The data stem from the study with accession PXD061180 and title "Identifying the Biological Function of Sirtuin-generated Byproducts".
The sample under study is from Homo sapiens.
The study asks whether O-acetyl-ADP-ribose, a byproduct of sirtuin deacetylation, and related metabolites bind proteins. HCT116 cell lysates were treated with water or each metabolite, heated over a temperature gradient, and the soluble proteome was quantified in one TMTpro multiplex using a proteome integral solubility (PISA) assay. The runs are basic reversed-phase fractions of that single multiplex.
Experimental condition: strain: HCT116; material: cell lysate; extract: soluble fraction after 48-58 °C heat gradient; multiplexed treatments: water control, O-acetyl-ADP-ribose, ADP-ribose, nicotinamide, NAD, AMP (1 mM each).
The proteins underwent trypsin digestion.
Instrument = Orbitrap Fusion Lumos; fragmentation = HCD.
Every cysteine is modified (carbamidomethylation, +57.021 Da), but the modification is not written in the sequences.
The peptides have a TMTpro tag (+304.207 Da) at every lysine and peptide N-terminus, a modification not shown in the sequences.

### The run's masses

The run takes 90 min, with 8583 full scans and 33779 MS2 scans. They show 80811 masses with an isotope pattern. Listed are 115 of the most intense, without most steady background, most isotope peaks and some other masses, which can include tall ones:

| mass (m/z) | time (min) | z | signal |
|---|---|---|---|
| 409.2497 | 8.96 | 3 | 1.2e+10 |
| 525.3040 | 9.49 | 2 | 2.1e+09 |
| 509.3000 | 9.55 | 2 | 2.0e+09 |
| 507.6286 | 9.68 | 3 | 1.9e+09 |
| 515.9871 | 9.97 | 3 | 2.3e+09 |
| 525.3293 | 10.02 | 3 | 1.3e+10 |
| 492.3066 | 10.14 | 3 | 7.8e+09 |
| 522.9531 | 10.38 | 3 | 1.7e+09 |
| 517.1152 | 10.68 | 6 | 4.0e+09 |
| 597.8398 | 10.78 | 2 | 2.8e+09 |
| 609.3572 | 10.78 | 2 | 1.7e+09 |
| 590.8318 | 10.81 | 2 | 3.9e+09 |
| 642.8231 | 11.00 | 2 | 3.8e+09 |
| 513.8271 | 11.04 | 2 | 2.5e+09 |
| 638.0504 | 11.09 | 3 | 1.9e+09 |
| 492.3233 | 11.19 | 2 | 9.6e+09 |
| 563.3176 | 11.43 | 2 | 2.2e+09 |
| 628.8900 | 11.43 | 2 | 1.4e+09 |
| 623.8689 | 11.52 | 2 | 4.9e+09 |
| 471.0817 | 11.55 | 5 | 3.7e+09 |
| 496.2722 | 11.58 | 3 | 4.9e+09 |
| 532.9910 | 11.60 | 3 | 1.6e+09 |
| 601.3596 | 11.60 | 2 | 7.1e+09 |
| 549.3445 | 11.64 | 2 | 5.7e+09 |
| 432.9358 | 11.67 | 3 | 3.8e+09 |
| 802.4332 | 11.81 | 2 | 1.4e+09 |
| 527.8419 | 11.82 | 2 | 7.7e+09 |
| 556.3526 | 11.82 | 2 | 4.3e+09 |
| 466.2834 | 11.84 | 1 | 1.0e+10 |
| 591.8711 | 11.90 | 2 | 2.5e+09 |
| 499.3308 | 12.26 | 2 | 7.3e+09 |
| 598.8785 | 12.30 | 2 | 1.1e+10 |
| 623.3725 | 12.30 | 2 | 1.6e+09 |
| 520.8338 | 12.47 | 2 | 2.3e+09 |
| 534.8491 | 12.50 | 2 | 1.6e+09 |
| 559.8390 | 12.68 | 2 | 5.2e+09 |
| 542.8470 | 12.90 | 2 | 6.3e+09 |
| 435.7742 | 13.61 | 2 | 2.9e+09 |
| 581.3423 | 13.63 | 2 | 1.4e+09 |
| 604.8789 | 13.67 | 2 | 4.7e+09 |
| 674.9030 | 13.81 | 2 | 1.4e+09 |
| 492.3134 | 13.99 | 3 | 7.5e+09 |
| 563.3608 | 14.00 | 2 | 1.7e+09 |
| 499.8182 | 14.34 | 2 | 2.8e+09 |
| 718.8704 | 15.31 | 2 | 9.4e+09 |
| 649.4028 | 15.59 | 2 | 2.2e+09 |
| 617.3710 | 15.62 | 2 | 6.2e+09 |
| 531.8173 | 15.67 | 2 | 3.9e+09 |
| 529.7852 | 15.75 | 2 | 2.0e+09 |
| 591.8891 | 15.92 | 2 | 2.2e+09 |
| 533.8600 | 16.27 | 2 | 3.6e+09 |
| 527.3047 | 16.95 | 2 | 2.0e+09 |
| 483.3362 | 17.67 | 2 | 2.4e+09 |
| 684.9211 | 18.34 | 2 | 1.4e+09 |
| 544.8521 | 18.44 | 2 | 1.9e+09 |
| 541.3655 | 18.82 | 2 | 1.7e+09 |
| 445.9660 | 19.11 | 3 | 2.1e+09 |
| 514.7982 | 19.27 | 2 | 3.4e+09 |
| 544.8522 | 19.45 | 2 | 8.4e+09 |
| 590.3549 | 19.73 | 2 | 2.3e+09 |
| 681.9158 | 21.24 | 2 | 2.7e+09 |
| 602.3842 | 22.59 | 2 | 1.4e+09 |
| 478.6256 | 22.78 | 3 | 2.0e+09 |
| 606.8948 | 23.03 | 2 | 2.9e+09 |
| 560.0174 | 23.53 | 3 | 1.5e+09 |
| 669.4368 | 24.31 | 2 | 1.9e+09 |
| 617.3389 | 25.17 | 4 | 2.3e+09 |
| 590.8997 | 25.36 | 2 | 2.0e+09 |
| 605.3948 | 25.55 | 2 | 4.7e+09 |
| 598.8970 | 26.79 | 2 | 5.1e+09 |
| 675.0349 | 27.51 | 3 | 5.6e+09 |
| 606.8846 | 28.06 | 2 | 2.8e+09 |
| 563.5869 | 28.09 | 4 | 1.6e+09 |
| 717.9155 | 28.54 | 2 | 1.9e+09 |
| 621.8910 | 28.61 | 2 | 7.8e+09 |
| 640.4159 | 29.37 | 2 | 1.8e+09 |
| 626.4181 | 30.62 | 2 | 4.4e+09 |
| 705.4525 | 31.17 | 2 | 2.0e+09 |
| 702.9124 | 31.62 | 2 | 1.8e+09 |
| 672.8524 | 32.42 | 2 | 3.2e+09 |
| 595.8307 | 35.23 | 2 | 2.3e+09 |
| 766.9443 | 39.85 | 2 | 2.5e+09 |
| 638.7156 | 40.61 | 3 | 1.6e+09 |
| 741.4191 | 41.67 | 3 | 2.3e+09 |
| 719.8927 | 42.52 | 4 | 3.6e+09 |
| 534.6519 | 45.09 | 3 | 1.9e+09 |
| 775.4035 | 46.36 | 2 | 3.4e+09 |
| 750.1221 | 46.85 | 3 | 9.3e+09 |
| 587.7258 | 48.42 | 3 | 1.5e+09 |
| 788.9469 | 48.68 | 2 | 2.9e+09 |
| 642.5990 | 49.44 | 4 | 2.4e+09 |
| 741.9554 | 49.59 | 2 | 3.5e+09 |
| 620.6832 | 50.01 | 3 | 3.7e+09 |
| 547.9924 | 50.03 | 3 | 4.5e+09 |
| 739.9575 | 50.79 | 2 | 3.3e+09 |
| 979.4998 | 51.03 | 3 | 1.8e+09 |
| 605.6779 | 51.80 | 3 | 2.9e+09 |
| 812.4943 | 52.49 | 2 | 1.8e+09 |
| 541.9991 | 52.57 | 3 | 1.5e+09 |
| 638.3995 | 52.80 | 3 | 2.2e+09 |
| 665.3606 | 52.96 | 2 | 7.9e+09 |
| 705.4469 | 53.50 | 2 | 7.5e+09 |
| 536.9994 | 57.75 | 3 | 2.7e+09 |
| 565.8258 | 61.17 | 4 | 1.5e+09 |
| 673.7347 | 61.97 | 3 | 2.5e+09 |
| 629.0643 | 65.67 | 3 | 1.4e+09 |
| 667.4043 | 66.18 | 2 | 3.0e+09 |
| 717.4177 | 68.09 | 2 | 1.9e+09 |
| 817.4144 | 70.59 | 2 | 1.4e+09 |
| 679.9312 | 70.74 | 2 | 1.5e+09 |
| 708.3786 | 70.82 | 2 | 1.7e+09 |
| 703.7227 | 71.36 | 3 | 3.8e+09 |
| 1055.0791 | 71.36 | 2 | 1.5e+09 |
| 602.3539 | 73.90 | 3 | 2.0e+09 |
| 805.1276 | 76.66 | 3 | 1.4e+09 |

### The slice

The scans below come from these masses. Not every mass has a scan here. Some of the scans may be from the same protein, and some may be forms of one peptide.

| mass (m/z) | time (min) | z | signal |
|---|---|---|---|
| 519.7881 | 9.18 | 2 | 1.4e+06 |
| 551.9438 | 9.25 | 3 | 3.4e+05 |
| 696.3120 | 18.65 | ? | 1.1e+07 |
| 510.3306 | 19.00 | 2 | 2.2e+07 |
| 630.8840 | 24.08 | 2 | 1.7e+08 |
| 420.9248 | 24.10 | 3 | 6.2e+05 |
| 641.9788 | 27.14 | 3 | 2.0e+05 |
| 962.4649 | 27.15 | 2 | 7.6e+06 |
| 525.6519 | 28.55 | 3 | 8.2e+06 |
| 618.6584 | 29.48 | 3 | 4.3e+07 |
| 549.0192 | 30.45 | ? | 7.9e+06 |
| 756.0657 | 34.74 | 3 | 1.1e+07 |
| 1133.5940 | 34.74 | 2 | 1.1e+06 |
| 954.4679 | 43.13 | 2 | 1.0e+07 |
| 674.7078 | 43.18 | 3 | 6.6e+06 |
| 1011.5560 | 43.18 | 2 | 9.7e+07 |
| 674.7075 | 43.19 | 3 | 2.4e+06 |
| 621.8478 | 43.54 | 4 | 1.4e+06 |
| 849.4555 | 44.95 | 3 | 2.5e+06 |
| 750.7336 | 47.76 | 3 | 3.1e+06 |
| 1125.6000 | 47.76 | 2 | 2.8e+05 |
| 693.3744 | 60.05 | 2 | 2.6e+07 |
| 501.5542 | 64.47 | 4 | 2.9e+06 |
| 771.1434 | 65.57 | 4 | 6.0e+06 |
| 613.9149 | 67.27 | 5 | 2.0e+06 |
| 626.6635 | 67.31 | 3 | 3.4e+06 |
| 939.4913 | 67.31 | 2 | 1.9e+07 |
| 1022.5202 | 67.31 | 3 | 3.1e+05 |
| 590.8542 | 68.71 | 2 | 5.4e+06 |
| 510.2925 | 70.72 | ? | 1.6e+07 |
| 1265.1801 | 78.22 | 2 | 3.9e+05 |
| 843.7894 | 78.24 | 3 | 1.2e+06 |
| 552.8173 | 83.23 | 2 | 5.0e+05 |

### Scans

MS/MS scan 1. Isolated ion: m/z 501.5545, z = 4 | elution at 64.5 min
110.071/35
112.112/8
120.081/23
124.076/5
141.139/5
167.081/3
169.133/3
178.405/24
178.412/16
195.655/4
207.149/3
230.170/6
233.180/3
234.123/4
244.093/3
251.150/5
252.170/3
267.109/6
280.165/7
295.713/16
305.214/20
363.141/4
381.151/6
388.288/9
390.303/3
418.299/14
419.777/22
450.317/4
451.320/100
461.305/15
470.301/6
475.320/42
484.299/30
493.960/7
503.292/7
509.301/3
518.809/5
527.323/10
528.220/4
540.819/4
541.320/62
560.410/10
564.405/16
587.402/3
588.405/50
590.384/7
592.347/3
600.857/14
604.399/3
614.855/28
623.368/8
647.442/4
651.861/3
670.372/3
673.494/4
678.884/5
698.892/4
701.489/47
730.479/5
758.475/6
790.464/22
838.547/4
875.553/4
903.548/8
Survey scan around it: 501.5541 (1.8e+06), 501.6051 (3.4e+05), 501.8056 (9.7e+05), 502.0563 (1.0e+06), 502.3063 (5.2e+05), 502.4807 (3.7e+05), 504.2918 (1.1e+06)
ID: IGILHENFQT[Dehydrated]LK 90%
Identified fragments: y1 (451.320), b7^2+ (541.320), b3 (588.405), b4 (701.489), b2 (475.320), imm(H) (110.071), b6^2+ (484.299), b8^2+ (614.855), imm(F) (120.081), b5^2+ (419.777), tag ion (305.214), y2 (564.405), b1 (418.299), a3 (560.410), int. HE (267.109), y4-17 (758.475), int. HEN (381.151), b9^2+ (678.884), int. LH (251.150), y6^2+ (518.809), y3 (647.442), int. HENF (528.220), b5 (838.547), a4 (673.494), int. HEN-18 (363.141), a1 (390.303), b9-17^2+ (670.372), int. EN (244.093), y8^2+ (651.861)

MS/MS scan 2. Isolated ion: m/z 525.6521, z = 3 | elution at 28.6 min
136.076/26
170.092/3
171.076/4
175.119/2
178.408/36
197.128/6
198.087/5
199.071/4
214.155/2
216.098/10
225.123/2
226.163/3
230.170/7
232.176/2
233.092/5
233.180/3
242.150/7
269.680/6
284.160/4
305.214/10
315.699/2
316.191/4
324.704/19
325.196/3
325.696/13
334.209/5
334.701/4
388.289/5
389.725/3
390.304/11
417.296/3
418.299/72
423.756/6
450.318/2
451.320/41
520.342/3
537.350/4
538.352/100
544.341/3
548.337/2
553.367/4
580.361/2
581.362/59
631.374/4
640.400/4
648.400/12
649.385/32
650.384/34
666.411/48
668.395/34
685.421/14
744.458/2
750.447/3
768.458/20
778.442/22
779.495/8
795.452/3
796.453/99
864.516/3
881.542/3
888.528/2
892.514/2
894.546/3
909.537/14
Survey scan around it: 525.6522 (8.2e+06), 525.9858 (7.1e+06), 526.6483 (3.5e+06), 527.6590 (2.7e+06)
ID: IYSQIQSK 99%
Identified fragments: y2 (538.352), b4 (796.453), b1 (418.299), b2 (581.362), y3 (666.411), y1 (451.320), b3 (668.395), b3-18 (650.384), y3-17 (649.385), imm(Y) (136.076), b4-18 (778.442), a4 (768.458), y3-18^2+ (324.704), b5 (909.537), y3-18 (648.400), a1 (390.304), int. SQ (216.098), tag ion (305.214), y4 (779.495), int. QI (242.150), y2^2+ (269.680), int. SQ-18 (198.087), a3 (640.400), a2 (553.367), y2-18 (520.342), y1^2+ (226.163), a5 (881.542), y3-17^2+ (325.196), b5-17 (892.514), int. QI-28 (214.155)

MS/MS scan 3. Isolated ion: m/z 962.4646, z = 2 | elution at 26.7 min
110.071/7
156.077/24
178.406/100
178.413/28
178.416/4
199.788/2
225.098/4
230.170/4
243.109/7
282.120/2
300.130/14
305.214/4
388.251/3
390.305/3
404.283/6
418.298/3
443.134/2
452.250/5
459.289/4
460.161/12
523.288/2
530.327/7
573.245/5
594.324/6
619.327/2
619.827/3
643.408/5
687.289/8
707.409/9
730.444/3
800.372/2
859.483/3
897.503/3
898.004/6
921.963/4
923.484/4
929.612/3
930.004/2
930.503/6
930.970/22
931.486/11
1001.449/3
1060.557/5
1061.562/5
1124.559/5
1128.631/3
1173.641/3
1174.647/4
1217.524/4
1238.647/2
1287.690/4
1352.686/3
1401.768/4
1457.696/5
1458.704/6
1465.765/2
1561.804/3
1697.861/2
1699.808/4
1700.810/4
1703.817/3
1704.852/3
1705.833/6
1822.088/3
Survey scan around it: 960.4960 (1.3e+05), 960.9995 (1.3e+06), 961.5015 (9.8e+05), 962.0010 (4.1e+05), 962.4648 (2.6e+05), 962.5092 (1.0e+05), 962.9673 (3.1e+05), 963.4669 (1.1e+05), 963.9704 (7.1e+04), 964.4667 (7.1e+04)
ID: M[Oxidation]AAISESNINLCGSH 99%
Identified fragments: y1 (156.077), y3 (300.130), y4 (460.161), b4 (707.409), y6 (687.289), y2 (243.109), imm(H) (110.071), b3-64 (530.327), b3 (594.324), b4-64 (643.408), b8 (1124.559), y5 (573.245), b8-64 isotope (1061.562), b8-64 (1060.557), b1 (452.250), b2-64 (459.289), b10-64 (1287.690), tag ion (305.214), y2-18 (225.098), y11 (1217.524), b6 (923.484), b5-64 (730.444), y9 (1001.449), b14-64 (1704.852), b6-64 (859.483), b9-64 (1173.641), y7 (800.372), b2 (523.288), y3-18 (282.120)

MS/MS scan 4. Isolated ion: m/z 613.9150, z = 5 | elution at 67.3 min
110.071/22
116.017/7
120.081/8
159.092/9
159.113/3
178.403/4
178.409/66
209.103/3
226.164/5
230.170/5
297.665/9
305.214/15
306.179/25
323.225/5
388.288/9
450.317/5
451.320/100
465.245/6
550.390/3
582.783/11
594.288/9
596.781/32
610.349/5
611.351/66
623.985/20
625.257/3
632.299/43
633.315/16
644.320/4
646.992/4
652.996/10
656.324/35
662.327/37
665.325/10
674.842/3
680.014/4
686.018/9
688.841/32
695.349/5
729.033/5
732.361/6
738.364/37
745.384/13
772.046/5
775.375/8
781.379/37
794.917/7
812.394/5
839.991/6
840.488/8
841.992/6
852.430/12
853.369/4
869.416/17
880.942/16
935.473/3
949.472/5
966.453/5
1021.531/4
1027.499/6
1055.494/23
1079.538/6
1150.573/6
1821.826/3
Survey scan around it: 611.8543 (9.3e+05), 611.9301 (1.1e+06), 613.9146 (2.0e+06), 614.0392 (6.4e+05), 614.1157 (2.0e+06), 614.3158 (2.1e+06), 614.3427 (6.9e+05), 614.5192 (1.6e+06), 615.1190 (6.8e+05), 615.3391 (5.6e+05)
ID: CEAFGWHAIIVDGHSVEELCK 99%
Identified fragments: y1 (451.320), y2 (611.351), b8^2+ (632.299), b18^3+ (781.379), b15^3+ (662.327), b17^3+ (738.364), b7^2+ (596.781), b9^2+ (688.841), y2^2+ (306.179), b6 (1055.494), imm(H) (110.071), b5 (869.416), b13^2+ (880.942), b14^3+ (633.315), tag ion (305.214), b10^2+ (745.384), b12^2+ (852.430), b3 (665.325), imm(W) (159.092), b2 (594.288), y2-17^2+ (297.665), imm(F) (120.081), b11^2+ (794.917), a6 (1027.499), b1 (465.245), b4 (812.394), b16^3+ (695.349), b14^2+ (949.472), y1^2+ (226.164), int. HA (209.103)

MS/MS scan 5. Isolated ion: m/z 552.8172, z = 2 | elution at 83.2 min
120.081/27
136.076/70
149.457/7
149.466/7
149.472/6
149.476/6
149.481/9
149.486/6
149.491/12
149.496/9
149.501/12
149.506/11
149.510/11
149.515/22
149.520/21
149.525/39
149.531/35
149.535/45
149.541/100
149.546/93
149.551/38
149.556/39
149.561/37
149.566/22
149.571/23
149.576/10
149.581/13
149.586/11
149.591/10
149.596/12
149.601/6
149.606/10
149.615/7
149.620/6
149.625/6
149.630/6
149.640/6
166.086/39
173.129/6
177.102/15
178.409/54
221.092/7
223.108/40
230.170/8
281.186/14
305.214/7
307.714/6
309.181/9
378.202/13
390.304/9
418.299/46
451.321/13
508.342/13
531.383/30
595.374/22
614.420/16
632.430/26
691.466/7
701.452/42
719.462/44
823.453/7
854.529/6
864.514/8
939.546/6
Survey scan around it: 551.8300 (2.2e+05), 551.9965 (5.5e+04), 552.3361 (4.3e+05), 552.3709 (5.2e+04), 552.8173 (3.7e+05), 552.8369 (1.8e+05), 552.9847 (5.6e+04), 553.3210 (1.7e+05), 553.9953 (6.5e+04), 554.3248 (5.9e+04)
ID: LLTSYGF 99%
Identified fragments: imm(Y) (136.076), b1 (418.299), b4 (719.462), b4-18 (701.452), y2 (223.108), y1 (166.086), b2 (531.383), imm(F) (120.081), b3 (632.430), b3-18 (614.420), a1 (390.304), b5-18 (864.514), tag ion (305.214), a4 (691.466), b6 (939.546)

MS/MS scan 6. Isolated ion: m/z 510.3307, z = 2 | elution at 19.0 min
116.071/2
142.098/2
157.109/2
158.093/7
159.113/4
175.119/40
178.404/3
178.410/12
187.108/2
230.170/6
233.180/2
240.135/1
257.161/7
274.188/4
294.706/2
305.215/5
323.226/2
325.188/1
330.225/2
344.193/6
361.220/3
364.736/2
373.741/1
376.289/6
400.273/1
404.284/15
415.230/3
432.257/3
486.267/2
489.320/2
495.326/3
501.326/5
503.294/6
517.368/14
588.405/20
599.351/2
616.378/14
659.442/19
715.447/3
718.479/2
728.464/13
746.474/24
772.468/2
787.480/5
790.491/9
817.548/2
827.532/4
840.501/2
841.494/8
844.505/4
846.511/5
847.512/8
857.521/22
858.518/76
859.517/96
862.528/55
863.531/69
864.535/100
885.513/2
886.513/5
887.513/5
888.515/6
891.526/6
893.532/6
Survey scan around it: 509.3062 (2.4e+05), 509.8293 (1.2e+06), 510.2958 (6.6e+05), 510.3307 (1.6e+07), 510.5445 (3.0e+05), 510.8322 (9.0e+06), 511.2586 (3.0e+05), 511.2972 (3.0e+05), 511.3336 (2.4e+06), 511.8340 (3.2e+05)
ID: VLAASVR 99%
Identified fragments: y1 (175.119), b5 (746.474), b3 (588.405), b4 (659.442), b1 (404.284), b2 (517.368), y6 (616.378), b5-18 (728.464), y2-17 (257.161), y1-17 (158.093), a1 (376.289), y5 (503.294), y3-17 (344.193), precursor-18^2+ (501.326), tag ion (305.215), b6-18 (827.532), y2 (274.188), y4 (432.257), y3 (361.220), y4-17 (415.230), y6-17 (599.351), a5 (718.479), y5-17 (486.267), y1-18 (157.109)

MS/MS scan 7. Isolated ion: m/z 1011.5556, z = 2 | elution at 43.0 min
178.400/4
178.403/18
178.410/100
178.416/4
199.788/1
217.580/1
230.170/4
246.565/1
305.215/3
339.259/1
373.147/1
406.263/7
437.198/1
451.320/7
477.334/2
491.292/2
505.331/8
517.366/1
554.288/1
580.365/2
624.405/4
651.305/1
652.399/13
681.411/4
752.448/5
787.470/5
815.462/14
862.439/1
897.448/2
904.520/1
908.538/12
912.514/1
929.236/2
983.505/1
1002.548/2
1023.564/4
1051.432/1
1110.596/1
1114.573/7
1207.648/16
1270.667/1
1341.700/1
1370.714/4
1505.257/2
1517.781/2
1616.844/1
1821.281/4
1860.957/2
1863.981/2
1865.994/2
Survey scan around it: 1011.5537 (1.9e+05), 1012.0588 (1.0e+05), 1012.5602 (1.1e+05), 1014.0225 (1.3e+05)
ID: TVFYPSDGVATEK 99%
Identified fragments: y9 (1207.648), b4 (815.462), b3 (652.399), y6 (908.538), b2 (505.331), b7 (1114.573), y1 (451.320), b1 (406.263), a4 (787.470), y4 (752.448), y7 (1023.564), a3 (624.405), y3 (681.411), y10 (1370.714), tag ion (305.215), precursor-18^2+ (1002.548), y11 (1517.781), y2 (580.365), a2 (477.334), y12 (1616.844), y8 (1110.596), b10 (1341.700), b9 (1270.667), b5 (912.514)

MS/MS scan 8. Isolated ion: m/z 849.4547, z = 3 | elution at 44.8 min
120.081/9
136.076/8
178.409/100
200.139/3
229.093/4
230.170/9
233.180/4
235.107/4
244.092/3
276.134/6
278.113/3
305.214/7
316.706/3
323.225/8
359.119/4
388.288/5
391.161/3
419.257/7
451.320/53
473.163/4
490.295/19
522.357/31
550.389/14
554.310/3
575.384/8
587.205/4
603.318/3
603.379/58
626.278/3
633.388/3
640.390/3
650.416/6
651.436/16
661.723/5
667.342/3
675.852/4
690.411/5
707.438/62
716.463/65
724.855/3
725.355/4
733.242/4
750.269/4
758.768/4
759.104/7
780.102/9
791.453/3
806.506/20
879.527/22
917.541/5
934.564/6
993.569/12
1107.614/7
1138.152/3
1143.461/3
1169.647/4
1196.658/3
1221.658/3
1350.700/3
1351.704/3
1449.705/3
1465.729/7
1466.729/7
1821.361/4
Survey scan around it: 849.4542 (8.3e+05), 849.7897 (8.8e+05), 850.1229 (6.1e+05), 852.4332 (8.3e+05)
ID: NAIIYNNNEDFQVGQAK 99%
Identified fragments: b4 (716.463), y4 (707.438), b3 (603.379), y1 (451.320), y2 (522.357), b5 (879.527), y5 (806.506), b2 (490.295), b6 (993.569), imm(F) (120.081), imm(Y) (136.076), a3 (575.384), tag ion (305.214), b7 (1107.614), b10 isotope (1466.729), b1 (419.257), b10 (1465.729), y3 (650.416), y6 (934.564), int. FQ (276.134), y4-17 (690.411), y6-17 (917.541), int. NN (229.093), int. NED (359.119), int. NNED (473.163), int. NE (244.092), b9 isotope (1351.704), y8 (1196.658), b8 (1221.658), b9 (1350.700), int. DFQ (391.161), int. YN (278.113), y3-17 (633.388)

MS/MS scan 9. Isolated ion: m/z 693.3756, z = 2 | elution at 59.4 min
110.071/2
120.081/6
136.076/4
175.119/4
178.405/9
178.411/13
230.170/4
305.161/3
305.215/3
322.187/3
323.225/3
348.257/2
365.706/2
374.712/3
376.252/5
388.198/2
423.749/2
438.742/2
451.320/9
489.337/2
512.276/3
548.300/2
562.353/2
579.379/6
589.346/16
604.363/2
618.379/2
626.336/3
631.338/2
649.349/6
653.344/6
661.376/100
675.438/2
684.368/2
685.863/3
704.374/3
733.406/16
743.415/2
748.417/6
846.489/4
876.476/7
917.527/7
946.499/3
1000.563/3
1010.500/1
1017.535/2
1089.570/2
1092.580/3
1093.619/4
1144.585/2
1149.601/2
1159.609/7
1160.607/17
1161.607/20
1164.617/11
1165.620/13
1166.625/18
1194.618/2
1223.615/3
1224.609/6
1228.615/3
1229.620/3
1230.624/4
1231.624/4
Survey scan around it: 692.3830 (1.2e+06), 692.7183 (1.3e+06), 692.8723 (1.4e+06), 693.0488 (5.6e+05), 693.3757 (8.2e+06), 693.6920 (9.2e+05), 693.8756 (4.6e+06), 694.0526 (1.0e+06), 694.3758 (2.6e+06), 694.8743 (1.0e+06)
ID: ALEDLAM[Oxidation]FR 98%
Identified fragments: precursor-64^2+ (661.376), y5-64 (589.346), b4 (733.406), b6 (917.527), y5 (653.344), imm(F) (120.081), b1 (376.252), b5 (846.489), y1 (175.119), y8-64 (946.499), y2-17 (305.161), tag ion (305.215), y6-64 (704.374), b7-64 (1000.563), y2 (322.187), b2 (489.337), precursor-18^2+ (684.368), b3 (618.379), a1 (348.257), y8 (1010.500)

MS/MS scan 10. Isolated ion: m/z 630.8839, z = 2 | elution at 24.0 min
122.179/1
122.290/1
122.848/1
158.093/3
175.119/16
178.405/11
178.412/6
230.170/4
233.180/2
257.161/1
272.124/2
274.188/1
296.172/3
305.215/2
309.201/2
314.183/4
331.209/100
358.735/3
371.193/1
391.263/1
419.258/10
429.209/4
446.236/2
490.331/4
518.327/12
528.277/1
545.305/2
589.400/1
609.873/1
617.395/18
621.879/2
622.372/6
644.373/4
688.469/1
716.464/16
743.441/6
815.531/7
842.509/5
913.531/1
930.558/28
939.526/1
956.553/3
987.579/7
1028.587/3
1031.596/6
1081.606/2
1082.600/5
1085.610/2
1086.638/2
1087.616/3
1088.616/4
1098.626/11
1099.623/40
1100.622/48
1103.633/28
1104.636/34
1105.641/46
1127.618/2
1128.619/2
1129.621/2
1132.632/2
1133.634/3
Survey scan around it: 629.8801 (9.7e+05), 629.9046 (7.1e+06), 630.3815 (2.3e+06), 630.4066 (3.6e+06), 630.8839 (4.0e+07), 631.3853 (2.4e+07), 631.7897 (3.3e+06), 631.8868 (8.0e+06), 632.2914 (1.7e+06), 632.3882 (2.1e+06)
ID: NVVVVDGVR 99%
Identified fragments: y3 (331.209), b6 (930.558), b3 (617.395), b4 (716.464), y1 (175.119), b2 (518.327), b1 (419.258), b7 (987.579), b5 (815.531), y7 (743.441), precursor-17^2+ (622.372), y8 (842.509), y4-17 (429.209), a2 (490.331), y6 (644.373), y3-17 (314.183), y1-17 (158.093), precursor-18^2+ (621.879), y4 (446.236), y5 (545.305), int. VDG (272.124), tag ion (305.215), a4 (688.469), a3 (589.400), y5-17 (528.277), b6-17 (913.531), y2-17 (257.161), int. VVDG (371.193), y2 (274.188), a1 (391.263)

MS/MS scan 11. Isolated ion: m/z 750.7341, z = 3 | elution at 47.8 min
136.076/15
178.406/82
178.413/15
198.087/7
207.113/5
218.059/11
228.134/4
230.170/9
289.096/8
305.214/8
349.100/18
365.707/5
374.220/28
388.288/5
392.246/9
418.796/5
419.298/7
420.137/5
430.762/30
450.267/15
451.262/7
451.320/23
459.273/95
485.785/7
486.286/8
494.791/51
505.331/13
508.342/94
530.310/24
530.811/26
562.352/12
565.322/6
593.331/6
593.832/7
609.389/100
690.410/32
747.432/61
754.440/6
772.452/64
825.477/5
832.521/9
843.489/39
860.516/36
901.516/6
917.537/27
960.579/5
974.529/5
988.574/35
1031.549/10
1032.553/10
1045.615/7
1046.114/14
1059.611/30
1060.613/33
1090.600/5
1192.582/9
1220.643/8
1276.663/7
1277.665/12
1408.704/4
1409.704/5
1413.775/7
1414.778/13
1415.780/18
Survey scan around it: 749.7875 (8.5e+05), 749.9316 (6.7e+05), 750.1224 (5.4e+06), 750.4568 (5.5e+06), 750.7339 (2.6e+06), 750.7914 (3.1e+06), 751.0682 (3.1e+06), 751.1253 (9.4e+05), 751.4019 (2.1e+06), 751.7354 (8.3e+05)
ID: SLGQGLGAACGMAYTGK 99%
Identified fragments: y3 (609.389), y2 (508.342), y4 (772.452), b5 (747.432), y5 (843.489), b6 (860.516), b8 (988.574), b9 isotope (1060.613), b4 (690.410), b9 (1059.611), b7 (917.537), y1 (451.320), int. CGM (349.100), imm(Y) (136.076), b2 (505.331), b3 (562.352), int. CG (218.059), y7 isotope (1032.553), y7 (1031.549), b1 (392.246), a6 (832.521), int. ACG (289.096), tag ion (305.214), b11 (1276.663), y4-18 (754.440), y5-18 (825.477), y6 (974.529), int. ACGM (420.137), a8 (960.579), int. GLG (228.134)

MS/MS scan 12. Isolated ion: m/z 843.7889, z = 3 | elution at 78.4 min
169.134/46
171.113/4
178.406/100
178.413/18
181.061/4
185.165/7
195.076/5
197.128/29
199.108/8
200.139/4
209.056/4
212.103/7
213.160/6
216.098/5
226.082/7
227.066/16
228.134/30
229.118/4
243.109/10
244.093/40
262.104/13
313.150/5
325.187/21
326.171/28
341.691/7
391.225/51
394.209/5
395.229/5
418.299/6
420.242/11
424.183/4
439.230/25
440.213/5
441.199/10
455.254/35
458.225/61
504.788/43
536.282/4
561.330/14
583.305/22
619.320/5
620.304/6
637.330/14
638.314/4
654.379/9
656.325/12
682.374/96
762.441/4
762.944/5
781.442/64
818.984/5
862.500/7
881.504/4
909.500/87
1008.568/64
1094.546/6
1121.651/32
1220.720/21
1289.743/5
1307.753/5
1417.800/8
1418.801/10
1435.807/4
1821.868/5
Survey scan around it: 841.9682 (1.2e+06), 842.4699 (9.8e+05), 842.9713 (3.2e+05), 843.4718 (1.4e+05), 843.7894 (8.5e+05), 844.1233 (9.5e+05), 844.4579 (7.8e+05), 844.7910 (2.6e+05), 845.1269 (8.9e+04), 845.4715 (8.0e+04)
ID: DYVVQVIVSQPVQNPTPVEN 99%
Identified fragments: b3 (682.374), b5 (909.500), b6 (1008.568), b4 (781.442), y4 (458.225), int. PV-28 (169.134), y2-18 (244.093), b7 (1121.651), int. VQ (228.134), int. PV (197.128), int. PVE (326.171), int. PVQN (439.230), b2 (583.305), int. QPV (325.187), b8 (1220.720), int. PVQNPT (637.330), y2 (262.104), y6 (656.325), b1 (420.242), b10-18 isotope (1418.801), y4-17 (441.199), int. QN (243.109), a3 (654.379), b10-18 (1417.800), int. PT (199.108), int. VI-28 (185.165), int. NP (212.103), y10 (1094.546), int. VI (213.160), int. SQP (313.150), b9-18 (1289.743), b9 (1307.753), y4-18 (440.213), int. SQ (216.098), int. PTPV (395.229), y6-18 (638.314), int. PVQNP (536.282), a5 (881.504), int. VE (229.118), int. PT-28 (171.113), int. VQ-28 (200.139), b10 (1435.807)

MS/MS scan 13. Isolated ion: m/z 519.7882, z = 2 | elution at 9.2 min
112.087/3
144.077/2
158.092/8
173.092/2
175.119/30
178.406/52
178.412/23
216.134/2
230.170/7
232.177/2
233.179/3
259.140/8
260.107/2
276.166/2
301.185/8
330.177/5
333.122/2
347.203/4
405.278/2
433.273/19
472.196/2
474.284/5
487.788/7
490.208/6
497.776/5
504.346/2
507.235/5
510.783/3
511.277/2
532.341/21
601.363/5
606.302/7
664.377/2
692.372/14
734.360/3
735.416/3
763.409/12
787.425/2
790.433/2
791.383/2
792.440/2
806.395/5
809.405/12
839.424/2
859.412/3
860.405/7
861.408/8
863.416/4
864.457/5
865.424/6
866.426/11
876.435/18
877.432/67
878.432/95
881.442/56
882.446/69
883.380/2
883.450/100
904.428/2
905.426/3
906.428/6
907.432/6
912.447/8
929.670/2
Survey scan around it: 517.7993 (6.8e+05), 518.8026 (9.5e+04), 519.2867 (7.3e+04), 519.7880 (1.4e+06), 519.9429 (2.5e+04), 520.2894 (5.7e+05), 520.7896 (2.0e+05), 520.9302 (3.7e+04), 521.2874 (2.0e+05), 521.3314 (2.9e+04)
ID: AGVCATR 40%; AVGCATR 35%
Identified fragments under the best match: y1 (175.119), b3 (532.341), b2 (433.273), b4 (692.372), b5 (763.409), y2-17 (259.140), y1-17 (158.092), y5 (606.302), y4-17 (490.208), b6 (864.457), y4 (507.235), y3-17 (330.177), y3 (347.203), precursor-18^2+ (510.783), imm(R-17) (112.087), a5 (735.416), a4 (664.377), a2 (405.278), y2 (276.166), a3 (504.346), precursor-17^2+ (511.277)

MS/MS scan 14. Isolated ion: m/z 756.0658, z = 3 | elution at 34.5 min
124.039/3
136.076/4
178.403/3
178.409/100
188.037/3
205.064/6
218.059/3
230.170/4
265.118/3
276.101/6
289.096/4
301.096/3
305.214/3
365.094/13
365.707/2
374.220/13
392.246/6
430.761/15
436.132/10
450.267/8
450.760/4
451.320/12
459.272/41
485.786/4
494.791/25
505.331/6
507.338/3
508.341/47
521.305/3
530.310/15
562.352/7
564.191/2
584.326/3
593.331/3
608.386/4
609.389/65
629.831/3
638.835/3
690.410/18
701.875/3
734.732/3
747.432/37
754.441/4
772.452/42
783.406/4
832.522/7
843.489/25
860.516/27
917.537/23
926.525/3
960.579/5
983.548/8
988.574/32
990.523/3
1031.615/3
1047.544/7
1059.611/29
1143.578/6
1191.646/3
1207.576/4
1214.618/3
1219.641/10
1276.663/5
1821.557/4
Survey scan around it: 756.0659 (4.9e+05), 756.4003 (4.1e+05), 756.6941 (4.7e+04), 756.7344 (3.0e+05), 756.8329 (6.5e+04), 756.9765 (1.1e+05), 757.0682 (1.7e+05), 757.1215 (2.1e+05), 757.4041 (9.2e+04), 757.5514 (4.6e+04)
Compared with scan 11, this peptide measures about 16.00 Da heavier. Recurring here: that scan's b8, b9, b11, y1, y2, y3, y4 and y5. Shifted by that mass: that scan's y6 to 990.523, y7 to 1047.544.
ID: SLGQGLGAACGM[Oxidation]AYTGK 99%
Identified fragments: y3 (609.389), y2 (508.341), y4 (772.452), b5 (747.432), b8 (988.574), b9 (1059.611), b6 (860.516), y5 (843.489), b7 (917.537), b4 (690.410), int. CGM[Oxidation] (365.094), y1 (451.320), b10 (1219.641), int. ACGM[Oxidation] (436.132), y7-64 (983.548), y7 (1047.544), b3 (562.352), a6 (832.522), b1 (392.246), b2 (505.331), y8-64 (1143.578), int. GM[Oxidation]A (276.101), int. GM[Oxidation] (205.064), a8 (960.579), b11 (1276.663), int. ACG (289.096), y8 (1207.576), y4-18 (754.441), imm(Y) (136.076), precursor-64^3+ (734.732), y6 (990.523), a10 (1191.646), a9 (1031.615), tag ion (305.214), y9-64 (1214.618), int. CG (218.059), y6-64 (926.525), int. YT (265.118)

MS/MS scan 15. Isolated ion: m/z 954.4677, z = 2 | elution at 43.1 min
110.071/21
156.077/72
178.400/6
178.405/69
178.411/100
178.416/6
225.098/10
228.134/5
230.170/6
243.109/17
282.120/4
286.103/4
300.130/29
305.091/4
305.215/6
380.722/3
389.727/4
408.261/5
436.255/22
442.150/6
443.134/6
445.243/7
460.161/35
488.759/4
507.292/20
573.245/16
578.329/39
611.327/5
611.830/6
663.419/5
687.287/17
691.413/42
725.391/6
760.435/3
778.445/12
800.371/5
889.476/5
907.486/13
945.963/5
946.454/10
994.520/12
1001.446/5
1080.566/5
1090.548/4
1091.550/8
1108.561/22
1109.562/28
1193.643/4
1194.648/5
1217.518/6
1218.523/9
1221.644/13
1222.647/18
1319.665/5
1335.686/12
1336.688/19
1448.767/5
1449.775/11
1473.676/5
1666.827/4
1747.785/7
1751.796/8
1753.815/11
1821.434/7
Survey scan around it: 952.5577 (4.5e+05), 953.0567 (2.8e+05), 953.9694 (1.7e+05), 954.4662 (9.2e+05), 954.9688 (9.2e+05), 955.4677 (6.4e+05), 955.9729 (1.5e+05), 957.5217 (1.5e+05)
Compared with scan 3, the neutral mass is about 15.99 Da lighter. Recurring here: that scan's y2, y3, y4, y5, y6, y7, y9 and y11. Shifted by that mass: scan 3's b1 to 436.255, b2 to 507.292, b3 to 578.329, b4 to 691.413, b6 to 907.486.
ID: MAAISESNINLCGSH 99%
Identified fragments: y1 (156.077), b4 (691.413), b3 (578.329), y4 (460.161), y3 (300.130), b8 isotope (1109.562), b8 (1108.561), b1 (436.255), imm(H) (110.071), b2 (507.292), b10 isotope (1336.688), b9 isotope (1222.647), y2 (243.109), y6 (687.287), y5 (573.245), b6 (907.486), b9 (1221.644), b10 (1335.686), b5 (778.445), b7 (994.520), y2-18 (225.098), y11 isotope (1218.523), y4-18 (442.150), tag ion (305.215), y11 (1217.518), a1 (408.261), a4 (663.419), a8 (1080.566), precursor-17^2+ (945.963), y9 (1001.446), y7 (800.371), b6-18 (889.476), int. NI (228.134), b11 (1448.767), b8-18 (1090.548), y3-18 (282.120), int. CGS (305.091), b5-18 (760.435)

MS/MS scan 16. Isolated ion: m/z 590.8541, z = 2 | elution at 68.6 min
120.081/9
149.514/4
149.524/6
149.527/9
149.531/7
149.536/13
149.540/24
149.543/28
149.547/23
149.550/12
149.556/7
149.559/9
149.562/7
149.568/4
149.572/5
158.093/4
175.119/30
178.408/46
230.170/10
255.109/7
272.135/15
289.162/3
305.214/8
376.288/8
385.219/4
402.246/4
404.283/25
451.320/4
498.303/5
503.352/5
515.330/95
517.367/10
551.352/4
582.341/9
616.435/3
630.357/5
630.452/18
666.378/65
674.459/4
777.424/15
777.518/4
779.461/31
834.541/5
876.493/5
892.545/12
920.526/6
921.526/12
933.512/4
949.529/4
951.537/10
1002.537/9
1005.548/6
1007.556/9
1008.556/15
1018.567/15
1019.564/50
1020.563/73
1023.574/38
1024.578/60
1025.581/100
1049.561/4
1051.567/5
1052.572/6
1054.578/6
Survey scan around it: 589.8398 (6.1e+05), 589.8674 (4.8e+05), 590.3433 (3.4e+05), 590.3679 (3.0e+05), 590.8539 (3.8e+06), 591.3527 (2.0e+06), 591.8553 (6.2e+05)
ID: VFDLLNR 99%
Identified fragments: y4 (515.330), b3 (666.378), b4 (779.461), y1 (175.119), b1 (404.283), y6 (777.424), y2-17 (272.135), b5 (892.545), precursor-17^2+ (582.341), imm(F) (120.081), a1 (376.288), tag ion (305.214), y4-17 (498.303), y5 (630.357), b2 (551.352), y1-17 (158.093), y3-17 (385.219), y3 (402.246), y2 (289.162)

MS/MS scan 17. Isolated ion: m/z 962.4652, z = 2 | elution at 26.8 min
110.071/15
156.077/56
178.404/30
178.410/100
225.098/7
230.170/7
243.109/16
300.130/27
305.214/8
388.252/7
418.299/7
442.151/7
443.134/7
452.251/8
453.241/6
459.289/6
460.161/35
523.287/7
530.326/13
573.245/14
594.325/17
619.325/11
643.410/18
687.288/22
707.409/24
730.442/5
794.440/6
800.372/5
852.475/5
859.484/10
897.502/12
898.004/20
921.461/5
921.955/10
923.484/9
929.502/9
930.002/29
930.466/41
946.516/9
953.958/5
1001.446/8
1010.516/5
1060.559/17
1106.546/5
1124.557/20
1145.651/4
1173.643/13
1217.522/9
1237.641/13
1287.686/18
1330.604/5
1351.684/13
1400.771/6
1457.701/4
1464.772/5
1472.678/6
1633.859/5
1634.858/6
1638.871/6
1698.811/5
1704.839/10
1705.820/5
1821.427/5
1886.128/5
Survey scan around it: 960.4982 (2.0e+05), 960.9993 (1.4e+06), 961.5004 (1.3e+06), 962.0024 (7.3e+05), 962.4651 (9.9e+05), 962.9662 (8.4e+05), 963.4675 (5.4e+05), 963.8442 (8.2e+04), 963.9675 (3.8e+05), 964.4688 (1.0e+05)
The same precursor as scan 3 and at about the same time. Shared peaks include scan 3's y2, y3, y4, y5, y6, y7, y9 and y11.
ID: M[Oxidation]AAISESNINLCGSH 99%
Identified fragments: y1 (156.077), precursor-64^2+ (930.466), y4 (460.161), y3 (300.130), b4 (707.409), y6 (687.288), b8 (1124.557), b4-64 (643.410), b10-64 (1287.686), b8-64 (1060.559), b3 (594.325), y2 (243.109), imm(H) (110.071), y5 (573.245), b9 (1237.641), b9-64 (1173.643), b3-64 (530.326), b10 (1351.684), b6-64 (859.484), y11 (1217.522), b6 (923.484), b7-64 (946.516), y9 (1001.446), b1 (452.251), tag ion (305.214), y4-18 (442.151), y2-18 (225.098), b2 (523.287), b5 (794.440), b11-64 (1400.771), b2-64 (459.289), y14 (1472.678), y12 (1330.604), b8-18 (1106.546), b5-64 (730.442), precursor-17^2+ (953.958), y7 (800.372), b11 (1464.772), b7 (1010.516)

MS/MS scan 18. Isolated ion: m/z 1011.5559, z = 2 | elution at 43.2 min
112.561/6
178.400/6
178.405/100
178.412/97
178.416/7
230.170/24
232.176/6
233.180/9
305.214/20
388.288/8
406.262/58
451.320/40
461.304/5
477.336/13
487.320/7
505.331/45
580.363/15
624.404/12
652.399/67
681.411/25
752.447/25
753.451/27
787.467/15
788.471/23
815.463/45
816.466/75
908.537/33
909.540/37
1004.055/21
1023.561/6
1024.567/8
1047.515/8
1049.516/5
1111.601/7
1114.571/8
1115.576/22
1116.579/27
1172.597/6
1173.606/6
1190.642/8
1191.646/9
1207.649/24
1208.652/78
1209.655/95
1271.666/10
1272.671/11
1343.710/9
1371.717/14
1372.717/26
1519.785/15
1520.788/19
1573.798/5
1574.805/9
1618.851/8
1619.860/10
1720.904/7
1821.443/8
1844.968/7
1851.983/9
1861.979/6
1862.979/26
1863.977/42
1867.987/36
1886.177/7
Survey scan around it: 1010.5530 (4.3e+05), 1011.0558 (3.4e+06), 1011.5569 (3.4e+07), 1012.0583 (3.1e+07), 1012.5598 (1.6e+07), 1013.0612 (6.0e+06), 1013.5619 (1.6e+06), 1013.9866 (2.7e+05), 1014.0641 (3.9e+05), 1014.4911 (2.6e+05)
Same precursor as scan 7 and at about the same time. Shared peaks include that scan's b7, y1, y2, y3, y4, y6, y7 and y9.
ID: TVFYPSDGVATEK 99%
Identified fragments: b3 (652.399), b1 (406.262), b4 (815.463), b2 (505.331), y1 (451.320), y6 isotope (909.540), y6 (908.537), y3 (681.411), y4 (752.447), y9 (1207.649), tag ion (305.214), y2 (580.363), a4 (787.467), a2 (477.336), a3 (624.404), b7 (1114.571), b2-18 (487.320), y7 (1023.561)

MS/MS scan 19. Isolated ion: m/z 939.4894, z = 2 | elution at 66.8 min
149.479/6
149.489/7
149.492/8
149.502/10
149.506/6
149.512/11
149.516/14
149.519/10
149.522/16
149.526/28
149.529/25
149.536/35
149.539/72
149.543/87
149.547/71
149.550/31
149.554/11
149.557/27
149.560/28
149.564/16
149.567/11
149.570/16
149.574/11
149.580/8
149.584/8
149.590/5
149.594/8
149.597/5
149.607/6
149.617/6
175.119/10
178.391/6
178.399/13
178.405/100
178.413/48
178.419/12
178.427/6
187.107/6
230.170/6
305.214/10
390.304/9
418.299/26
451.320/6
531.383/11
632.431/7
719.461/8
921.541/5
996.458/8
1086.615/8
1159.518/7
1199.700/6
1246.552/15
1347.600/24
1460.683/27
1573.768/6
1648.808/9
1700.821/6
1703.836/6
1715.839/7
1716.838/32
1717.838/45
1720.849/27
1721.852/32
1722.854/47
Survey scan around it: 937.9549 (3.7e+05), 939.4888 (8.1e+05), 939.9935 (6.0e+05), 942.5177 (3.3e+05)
Against scan 5, this peptide measures about 773.34 Da heavier. Recurring here: scan 5's b1, b2, b3 and b4. Shifted by that mass: scan 5's y2 to 996.458 (y8 here).
ID: LLTSYGFIQCSER 90%
Identified fragments: y12 (1460.683), b1 (418.299), y11 (1347.600), y10 (1246.552), b2 (531.383), y1 (175.119), tag ion (305.214), a1 (390.304), y8 (996.458), b7 (1086.615), b4 (719.461), y9 (1159.518), b3 (632.431), b8 (1199.700), b6-18 (921.541)

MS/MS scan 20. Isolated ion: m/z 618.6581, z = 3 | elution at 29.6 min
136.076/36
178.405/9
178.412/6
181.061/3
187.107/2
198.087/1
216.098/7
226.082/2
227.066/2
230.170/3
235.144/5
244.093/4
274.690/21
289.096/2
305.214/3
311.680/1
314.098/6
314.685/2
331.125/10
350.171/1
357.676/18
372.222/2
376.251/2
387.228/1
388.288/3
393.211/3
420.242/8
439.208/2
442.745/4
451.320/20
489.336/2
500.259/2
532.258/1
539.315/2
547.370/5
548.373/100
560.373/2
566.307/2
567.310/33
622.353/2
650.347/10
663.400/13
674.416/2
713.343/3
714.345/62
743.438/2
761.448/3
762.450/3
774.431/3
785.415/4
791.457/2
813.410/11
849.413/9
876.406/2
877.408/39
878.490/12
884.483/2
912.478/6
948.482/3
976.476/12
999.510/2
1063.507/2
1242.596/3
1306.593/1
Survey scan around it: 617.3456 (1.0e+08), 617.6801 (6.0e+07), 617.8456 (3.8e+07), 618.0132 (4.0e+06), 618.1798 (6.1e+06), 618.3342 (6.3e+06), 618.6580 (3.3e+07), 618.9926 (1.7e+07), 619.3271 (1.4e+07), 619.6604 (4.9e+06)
ID: DFM[Oxidation]YVSQDPK 99%
Identified fragments: y2 (548.373), b3 (714.345), b4 (877.408), imm(Y) (136.076), b2 (567.310), y2^2+ (274.690), y1 (451.320), y3 (663.400), y5 (878.490), b5 (976.476), b4-64 (813.410), int. SQD (331.125), b3-64 (650.347), a4 (849.413), b1 (420.242), int. SQ (216.098), b5-64 (912.478), int. QD (244.093), tag ion (305.214), a5 (948.482), b8-64 (1242.596), y4-17 (774.431), b6 (1063.507), y4 (791.457), a2 (539.315), int. VS (187.107), b6-64 (999.510), y4-18^2+ (387.228), int. YVS (350.171), int. SQ-18 (198.087), b8 (1306.593)

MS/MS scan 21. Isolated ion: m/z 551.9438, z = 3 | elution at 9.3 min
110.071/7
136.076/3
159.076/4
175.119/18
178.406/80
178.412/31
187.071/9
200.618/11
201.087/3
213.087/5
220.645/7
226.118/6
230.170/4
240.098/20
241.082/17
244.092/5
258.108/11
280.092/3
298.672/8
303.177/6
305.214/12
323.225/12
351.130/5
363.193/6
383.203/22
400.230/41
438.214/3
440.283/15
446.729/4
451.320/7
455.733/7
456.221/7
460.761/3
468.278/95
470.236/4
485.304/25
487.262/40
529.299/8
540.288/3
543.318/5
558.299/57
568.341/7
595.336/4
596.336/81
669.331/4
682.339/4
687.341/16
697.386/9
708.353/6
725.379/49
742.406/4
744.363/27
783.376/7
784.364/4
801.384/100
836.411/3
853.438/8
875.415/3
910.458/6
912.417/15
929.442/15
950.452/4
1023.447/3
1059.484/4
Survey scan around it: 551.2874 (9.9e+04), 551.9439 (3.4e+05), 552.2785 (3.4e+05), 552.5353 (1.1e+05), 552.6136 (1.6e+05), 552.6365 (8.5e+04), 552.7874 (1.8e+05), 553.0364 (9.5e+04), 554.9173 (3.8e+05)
ID: YQEQGGEASPQR 99%
Identified fragments: y8 (801.384), b1 (468.278), b2 (596.336), y5 (558.299), b3 (725.379), y3 (400.230), y4 (487.262), y7 (744.363), y3-17 (383.203), int. QE-18 (240.098), y1 (175.119), y6 (687.341), y9 (929.442), a1 (440.283), y9-17 (912.417), tag ion (305.214), int. QE (258.108), y3^2+ (200.618), int. GE (187.071), a3 (697.386), b4 (853.438), y9-18^2+ (456.221), a2 (568.341), y8-18 (783.376), int. PQ (226.118), y2 (303.177), b3-17 (708.353), b5 (910.458), int. GGE (244.092), y4-17 (470.236), int. AS (159.076), y6-18 (669.331), b6-17 (950.452), y8-17 (784.364), b4-17 (836.411), y5-18 (540.288), imm(Y) (136.076), int. EA (201.087)

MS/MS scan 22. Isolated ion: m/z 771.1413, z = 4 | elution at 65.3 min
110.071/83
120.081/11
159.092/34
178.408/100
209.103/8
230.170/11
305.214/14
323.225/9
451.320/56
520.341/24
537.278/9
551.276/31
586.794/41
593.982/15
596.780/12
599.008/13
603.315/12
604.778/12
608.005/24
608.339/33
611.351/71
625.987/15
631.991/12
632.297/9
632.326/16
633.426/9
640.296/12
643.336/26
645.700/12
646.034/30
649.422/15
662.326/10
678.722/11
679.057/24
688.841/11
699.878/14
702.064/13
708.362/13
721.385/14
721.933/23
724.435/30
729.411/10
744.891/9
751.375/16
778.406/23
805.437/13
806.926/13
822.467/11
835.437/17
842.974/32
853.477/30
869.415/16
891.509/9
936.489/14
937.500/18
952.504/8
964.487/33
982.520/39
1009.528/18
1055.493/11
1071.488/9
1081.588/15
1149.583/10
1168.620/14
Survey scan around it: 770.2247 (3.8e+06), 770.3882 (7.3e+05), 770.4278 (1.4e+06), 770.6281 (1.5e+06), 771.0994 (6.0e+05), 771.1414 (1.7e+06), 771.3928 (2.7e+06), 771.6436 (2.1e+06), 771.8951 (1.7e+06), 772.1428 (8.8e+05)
Relative to scan 4, this peptide measures about 16.00 Da heavier. The peaks in common include that scan's b5, y1 and y2. Shifted by that mass, divided by the ion's charge: that scan's b6 to 1071.488, b7^2+ to 604.778, b8^2+ to 640.296.
ID: CEAFGW[Oxidation]HAIIVDGHSVEELCK 50%; CEAFGWHAIIVDGH[Oxidation]SVEELCK 5%
Identified fragments under the best match: imm(H) (110.071), y2 (611.351), y1 (451.320), y5 (982.520), imm(W) (159.092), y4 (853.477), y3 (724.435), y14^2+ (937.500), b5 (869.415), y6 (1081.588), y7 (1168.620), tag ion (305.214), b7^2+ (604.778), b8^2+ (640.296), imm(F) (120.081), b6 (1071.488)

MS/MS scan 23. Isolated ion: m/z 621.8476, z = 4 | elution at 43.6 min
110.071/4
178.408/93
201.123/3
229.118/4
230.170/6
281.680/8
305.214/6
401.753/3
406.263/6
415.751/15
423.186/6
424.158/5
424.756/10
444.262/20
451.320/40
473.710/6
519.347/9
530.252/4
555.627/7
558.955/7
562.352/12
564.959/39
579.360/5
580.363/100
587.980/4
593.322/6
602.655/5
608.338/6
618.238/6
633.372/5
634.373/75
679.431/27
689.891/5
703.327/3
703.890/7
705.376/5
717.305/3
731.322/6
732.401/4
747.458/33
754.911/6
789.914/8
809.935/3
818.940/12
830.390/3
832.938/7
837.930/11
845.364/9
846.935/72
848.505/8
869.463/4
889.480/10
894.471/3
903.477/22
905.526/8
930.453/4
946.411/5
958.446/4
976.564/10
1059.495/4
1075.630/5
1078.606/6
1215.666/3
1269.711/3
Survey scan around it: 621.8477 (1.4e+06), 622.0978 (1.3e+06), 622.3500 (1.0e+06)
ID: TLDLTGAVGHHGDNLVEK 99%
Identified fragments: y2 (580.363), b3 (634.373), b14^2+ (846.935), y1 (451.320), b14^3+ (564.959), b4 (747.458), y3 (679.431), b15^2+ (903.477), y13^2+ (818.940), y2-18 (562.352), b14-18^2+ (837.930), b7 (976.564), b2 (519.347), b6 (905.526), b13^2+ (789.914), b5 (848.505), y2-18^2+ (281.680), b11^2+ (703.890), b1 (406.263), y11^2+ (754.911), y8^2+ (608.338), y7 (1078.606), tag ion (305.214), b8 (1075.630), int. HGDN (424.158), b15^3+ (602.655), y10^2+ (705.376), y14^2+ (869.463), int. LD (229.118), imm(H) (110.071), b12^2+ (732.401), b10 (1269.711), int. LD-28 (201.123), b15-18^2+ (894.471), y13-18^2+ (809.935), y8 (1215.666)

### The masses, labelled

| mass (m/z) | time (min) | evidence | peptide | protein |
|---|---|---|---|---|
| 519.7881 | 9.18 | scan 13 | AGVCATR (only a guess) | - |
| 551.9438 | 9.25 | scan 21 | YQEQGGEASPQR | DBNL |
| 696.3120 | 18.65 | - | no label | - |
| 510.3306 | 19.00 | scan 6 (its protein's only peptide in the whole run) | VLAASVR | ZNF787 (rests on one peptide) |
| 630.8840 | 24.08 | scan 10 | NVVVVDGVR | HADHB |
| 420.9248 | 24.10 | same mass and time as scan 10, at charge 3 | NVVVVDGVR | HADHB |
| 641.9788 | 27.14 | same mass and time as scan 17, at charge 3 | M[Oxidation]AAISESNINLCGSH | TKT |
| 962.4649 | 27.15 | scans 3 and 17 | M[Oxidation]AAISESNINLCGSH | TKT |
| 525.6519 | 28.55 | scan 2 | IYSQIQSK | TKT |
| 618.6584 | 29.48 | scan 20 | DFM[Oxidation]YVSQDPK | HADHB |
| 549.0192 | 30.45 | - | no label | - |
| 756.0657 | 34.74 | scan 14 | SLGQGLGAACGM[Oxidation]AYTGK | TKT |
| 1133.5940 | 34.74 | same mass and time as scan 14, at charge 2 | SLGQGLGAACGM[Oxidation]AYTGK | TKT |
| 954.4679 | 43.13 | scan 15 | MAAISESNINLCGSH | TKT |
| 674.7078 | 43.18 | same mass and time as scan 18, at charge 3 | TVFYPSDGVATEK | TKT |
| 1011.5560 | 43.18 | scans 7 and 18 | TVFYPSDGVATEK | TKT |
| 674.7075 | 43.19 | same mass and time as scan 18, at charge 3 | TVFYPSDGVATEK | TKT |
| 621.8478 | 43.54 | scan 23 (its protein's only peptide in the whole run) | TLDLTGAVGHHGDNLVEK | SCFD2 (rests on one peptide) |
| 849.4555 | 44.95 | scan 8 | NAIIYNNNEDFQVGQAK | TKT |
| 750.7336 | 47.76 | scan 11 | SLGQGLGAACGMAYTGK | TKT |
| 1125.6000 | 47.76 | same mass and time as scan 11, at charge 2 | SLGQGLGAACGMAYTGK | TKT |
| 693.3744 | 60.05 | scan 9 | ALEDLAM[Oxidation]FR | TKT (or a close relative) |
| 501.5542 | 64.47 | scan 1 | IGILHENFQT[Dehydrated]LK | DYNC1LI1 |
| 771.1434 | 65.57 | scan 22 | CEAFGW[Oxidation]HAIIVDGHSVEELCK (uncertain) | TKT, if the peptide is right |
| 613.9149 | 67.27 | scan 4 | CEAFGWHAIIVDGHSVEELCK | TKT |
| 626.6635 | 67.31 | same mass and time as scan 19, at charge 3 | LLTSYGFIQCSER | CSDE1 |
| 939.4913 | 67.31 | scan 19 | LLTSYGFIQCSER | CSDE1 |
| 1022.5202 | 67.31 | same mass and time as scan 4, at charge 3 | CEAFGWHAIIVDGHSVEELCK | TKT |
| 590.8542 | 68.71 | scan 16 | VFDLLNR | KIF2A |
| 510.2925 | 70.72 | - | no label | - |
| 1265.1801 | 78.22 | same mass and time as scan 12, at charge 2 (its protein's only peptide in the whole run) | DYVVQVIVSQPVQNPTPVEN | UBTD2 (rests on one peptide) |
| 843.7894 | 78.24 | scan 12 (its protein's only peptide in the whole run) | DYVVQVIVSQPVQNPTPVEN | UBTD2 (rests on one peptide) |
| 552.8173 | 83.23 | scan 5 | LLTSYGF | CSDE1 |

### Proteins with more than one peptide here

- Scans 2, 3, 4, 7, 8, 9, 11, 14, 15, 17 and 18: 7 peptides of Transketolase (TKT, P29401). These scans cover residues 124-140, 206-226, 274-281, 402-416, 430-438, 444-456 and 477-493 of its 623 residues. 1 of the peptides could also come from a close relative. Scan 22 may belong here too.
- Scans 5 and 19: 2 peptides of Cold shock domain-containing protein E1 (CSDE1, O75534). These scans cover residues 33-45 of its 798 residues.
- Scans 10 and 20: 2 peptides of Trifunctional enzyme subunit beta, mitochondrial (HADHB, P55084). These scans cover residues 53-61 and 339-348 of its 474 residues.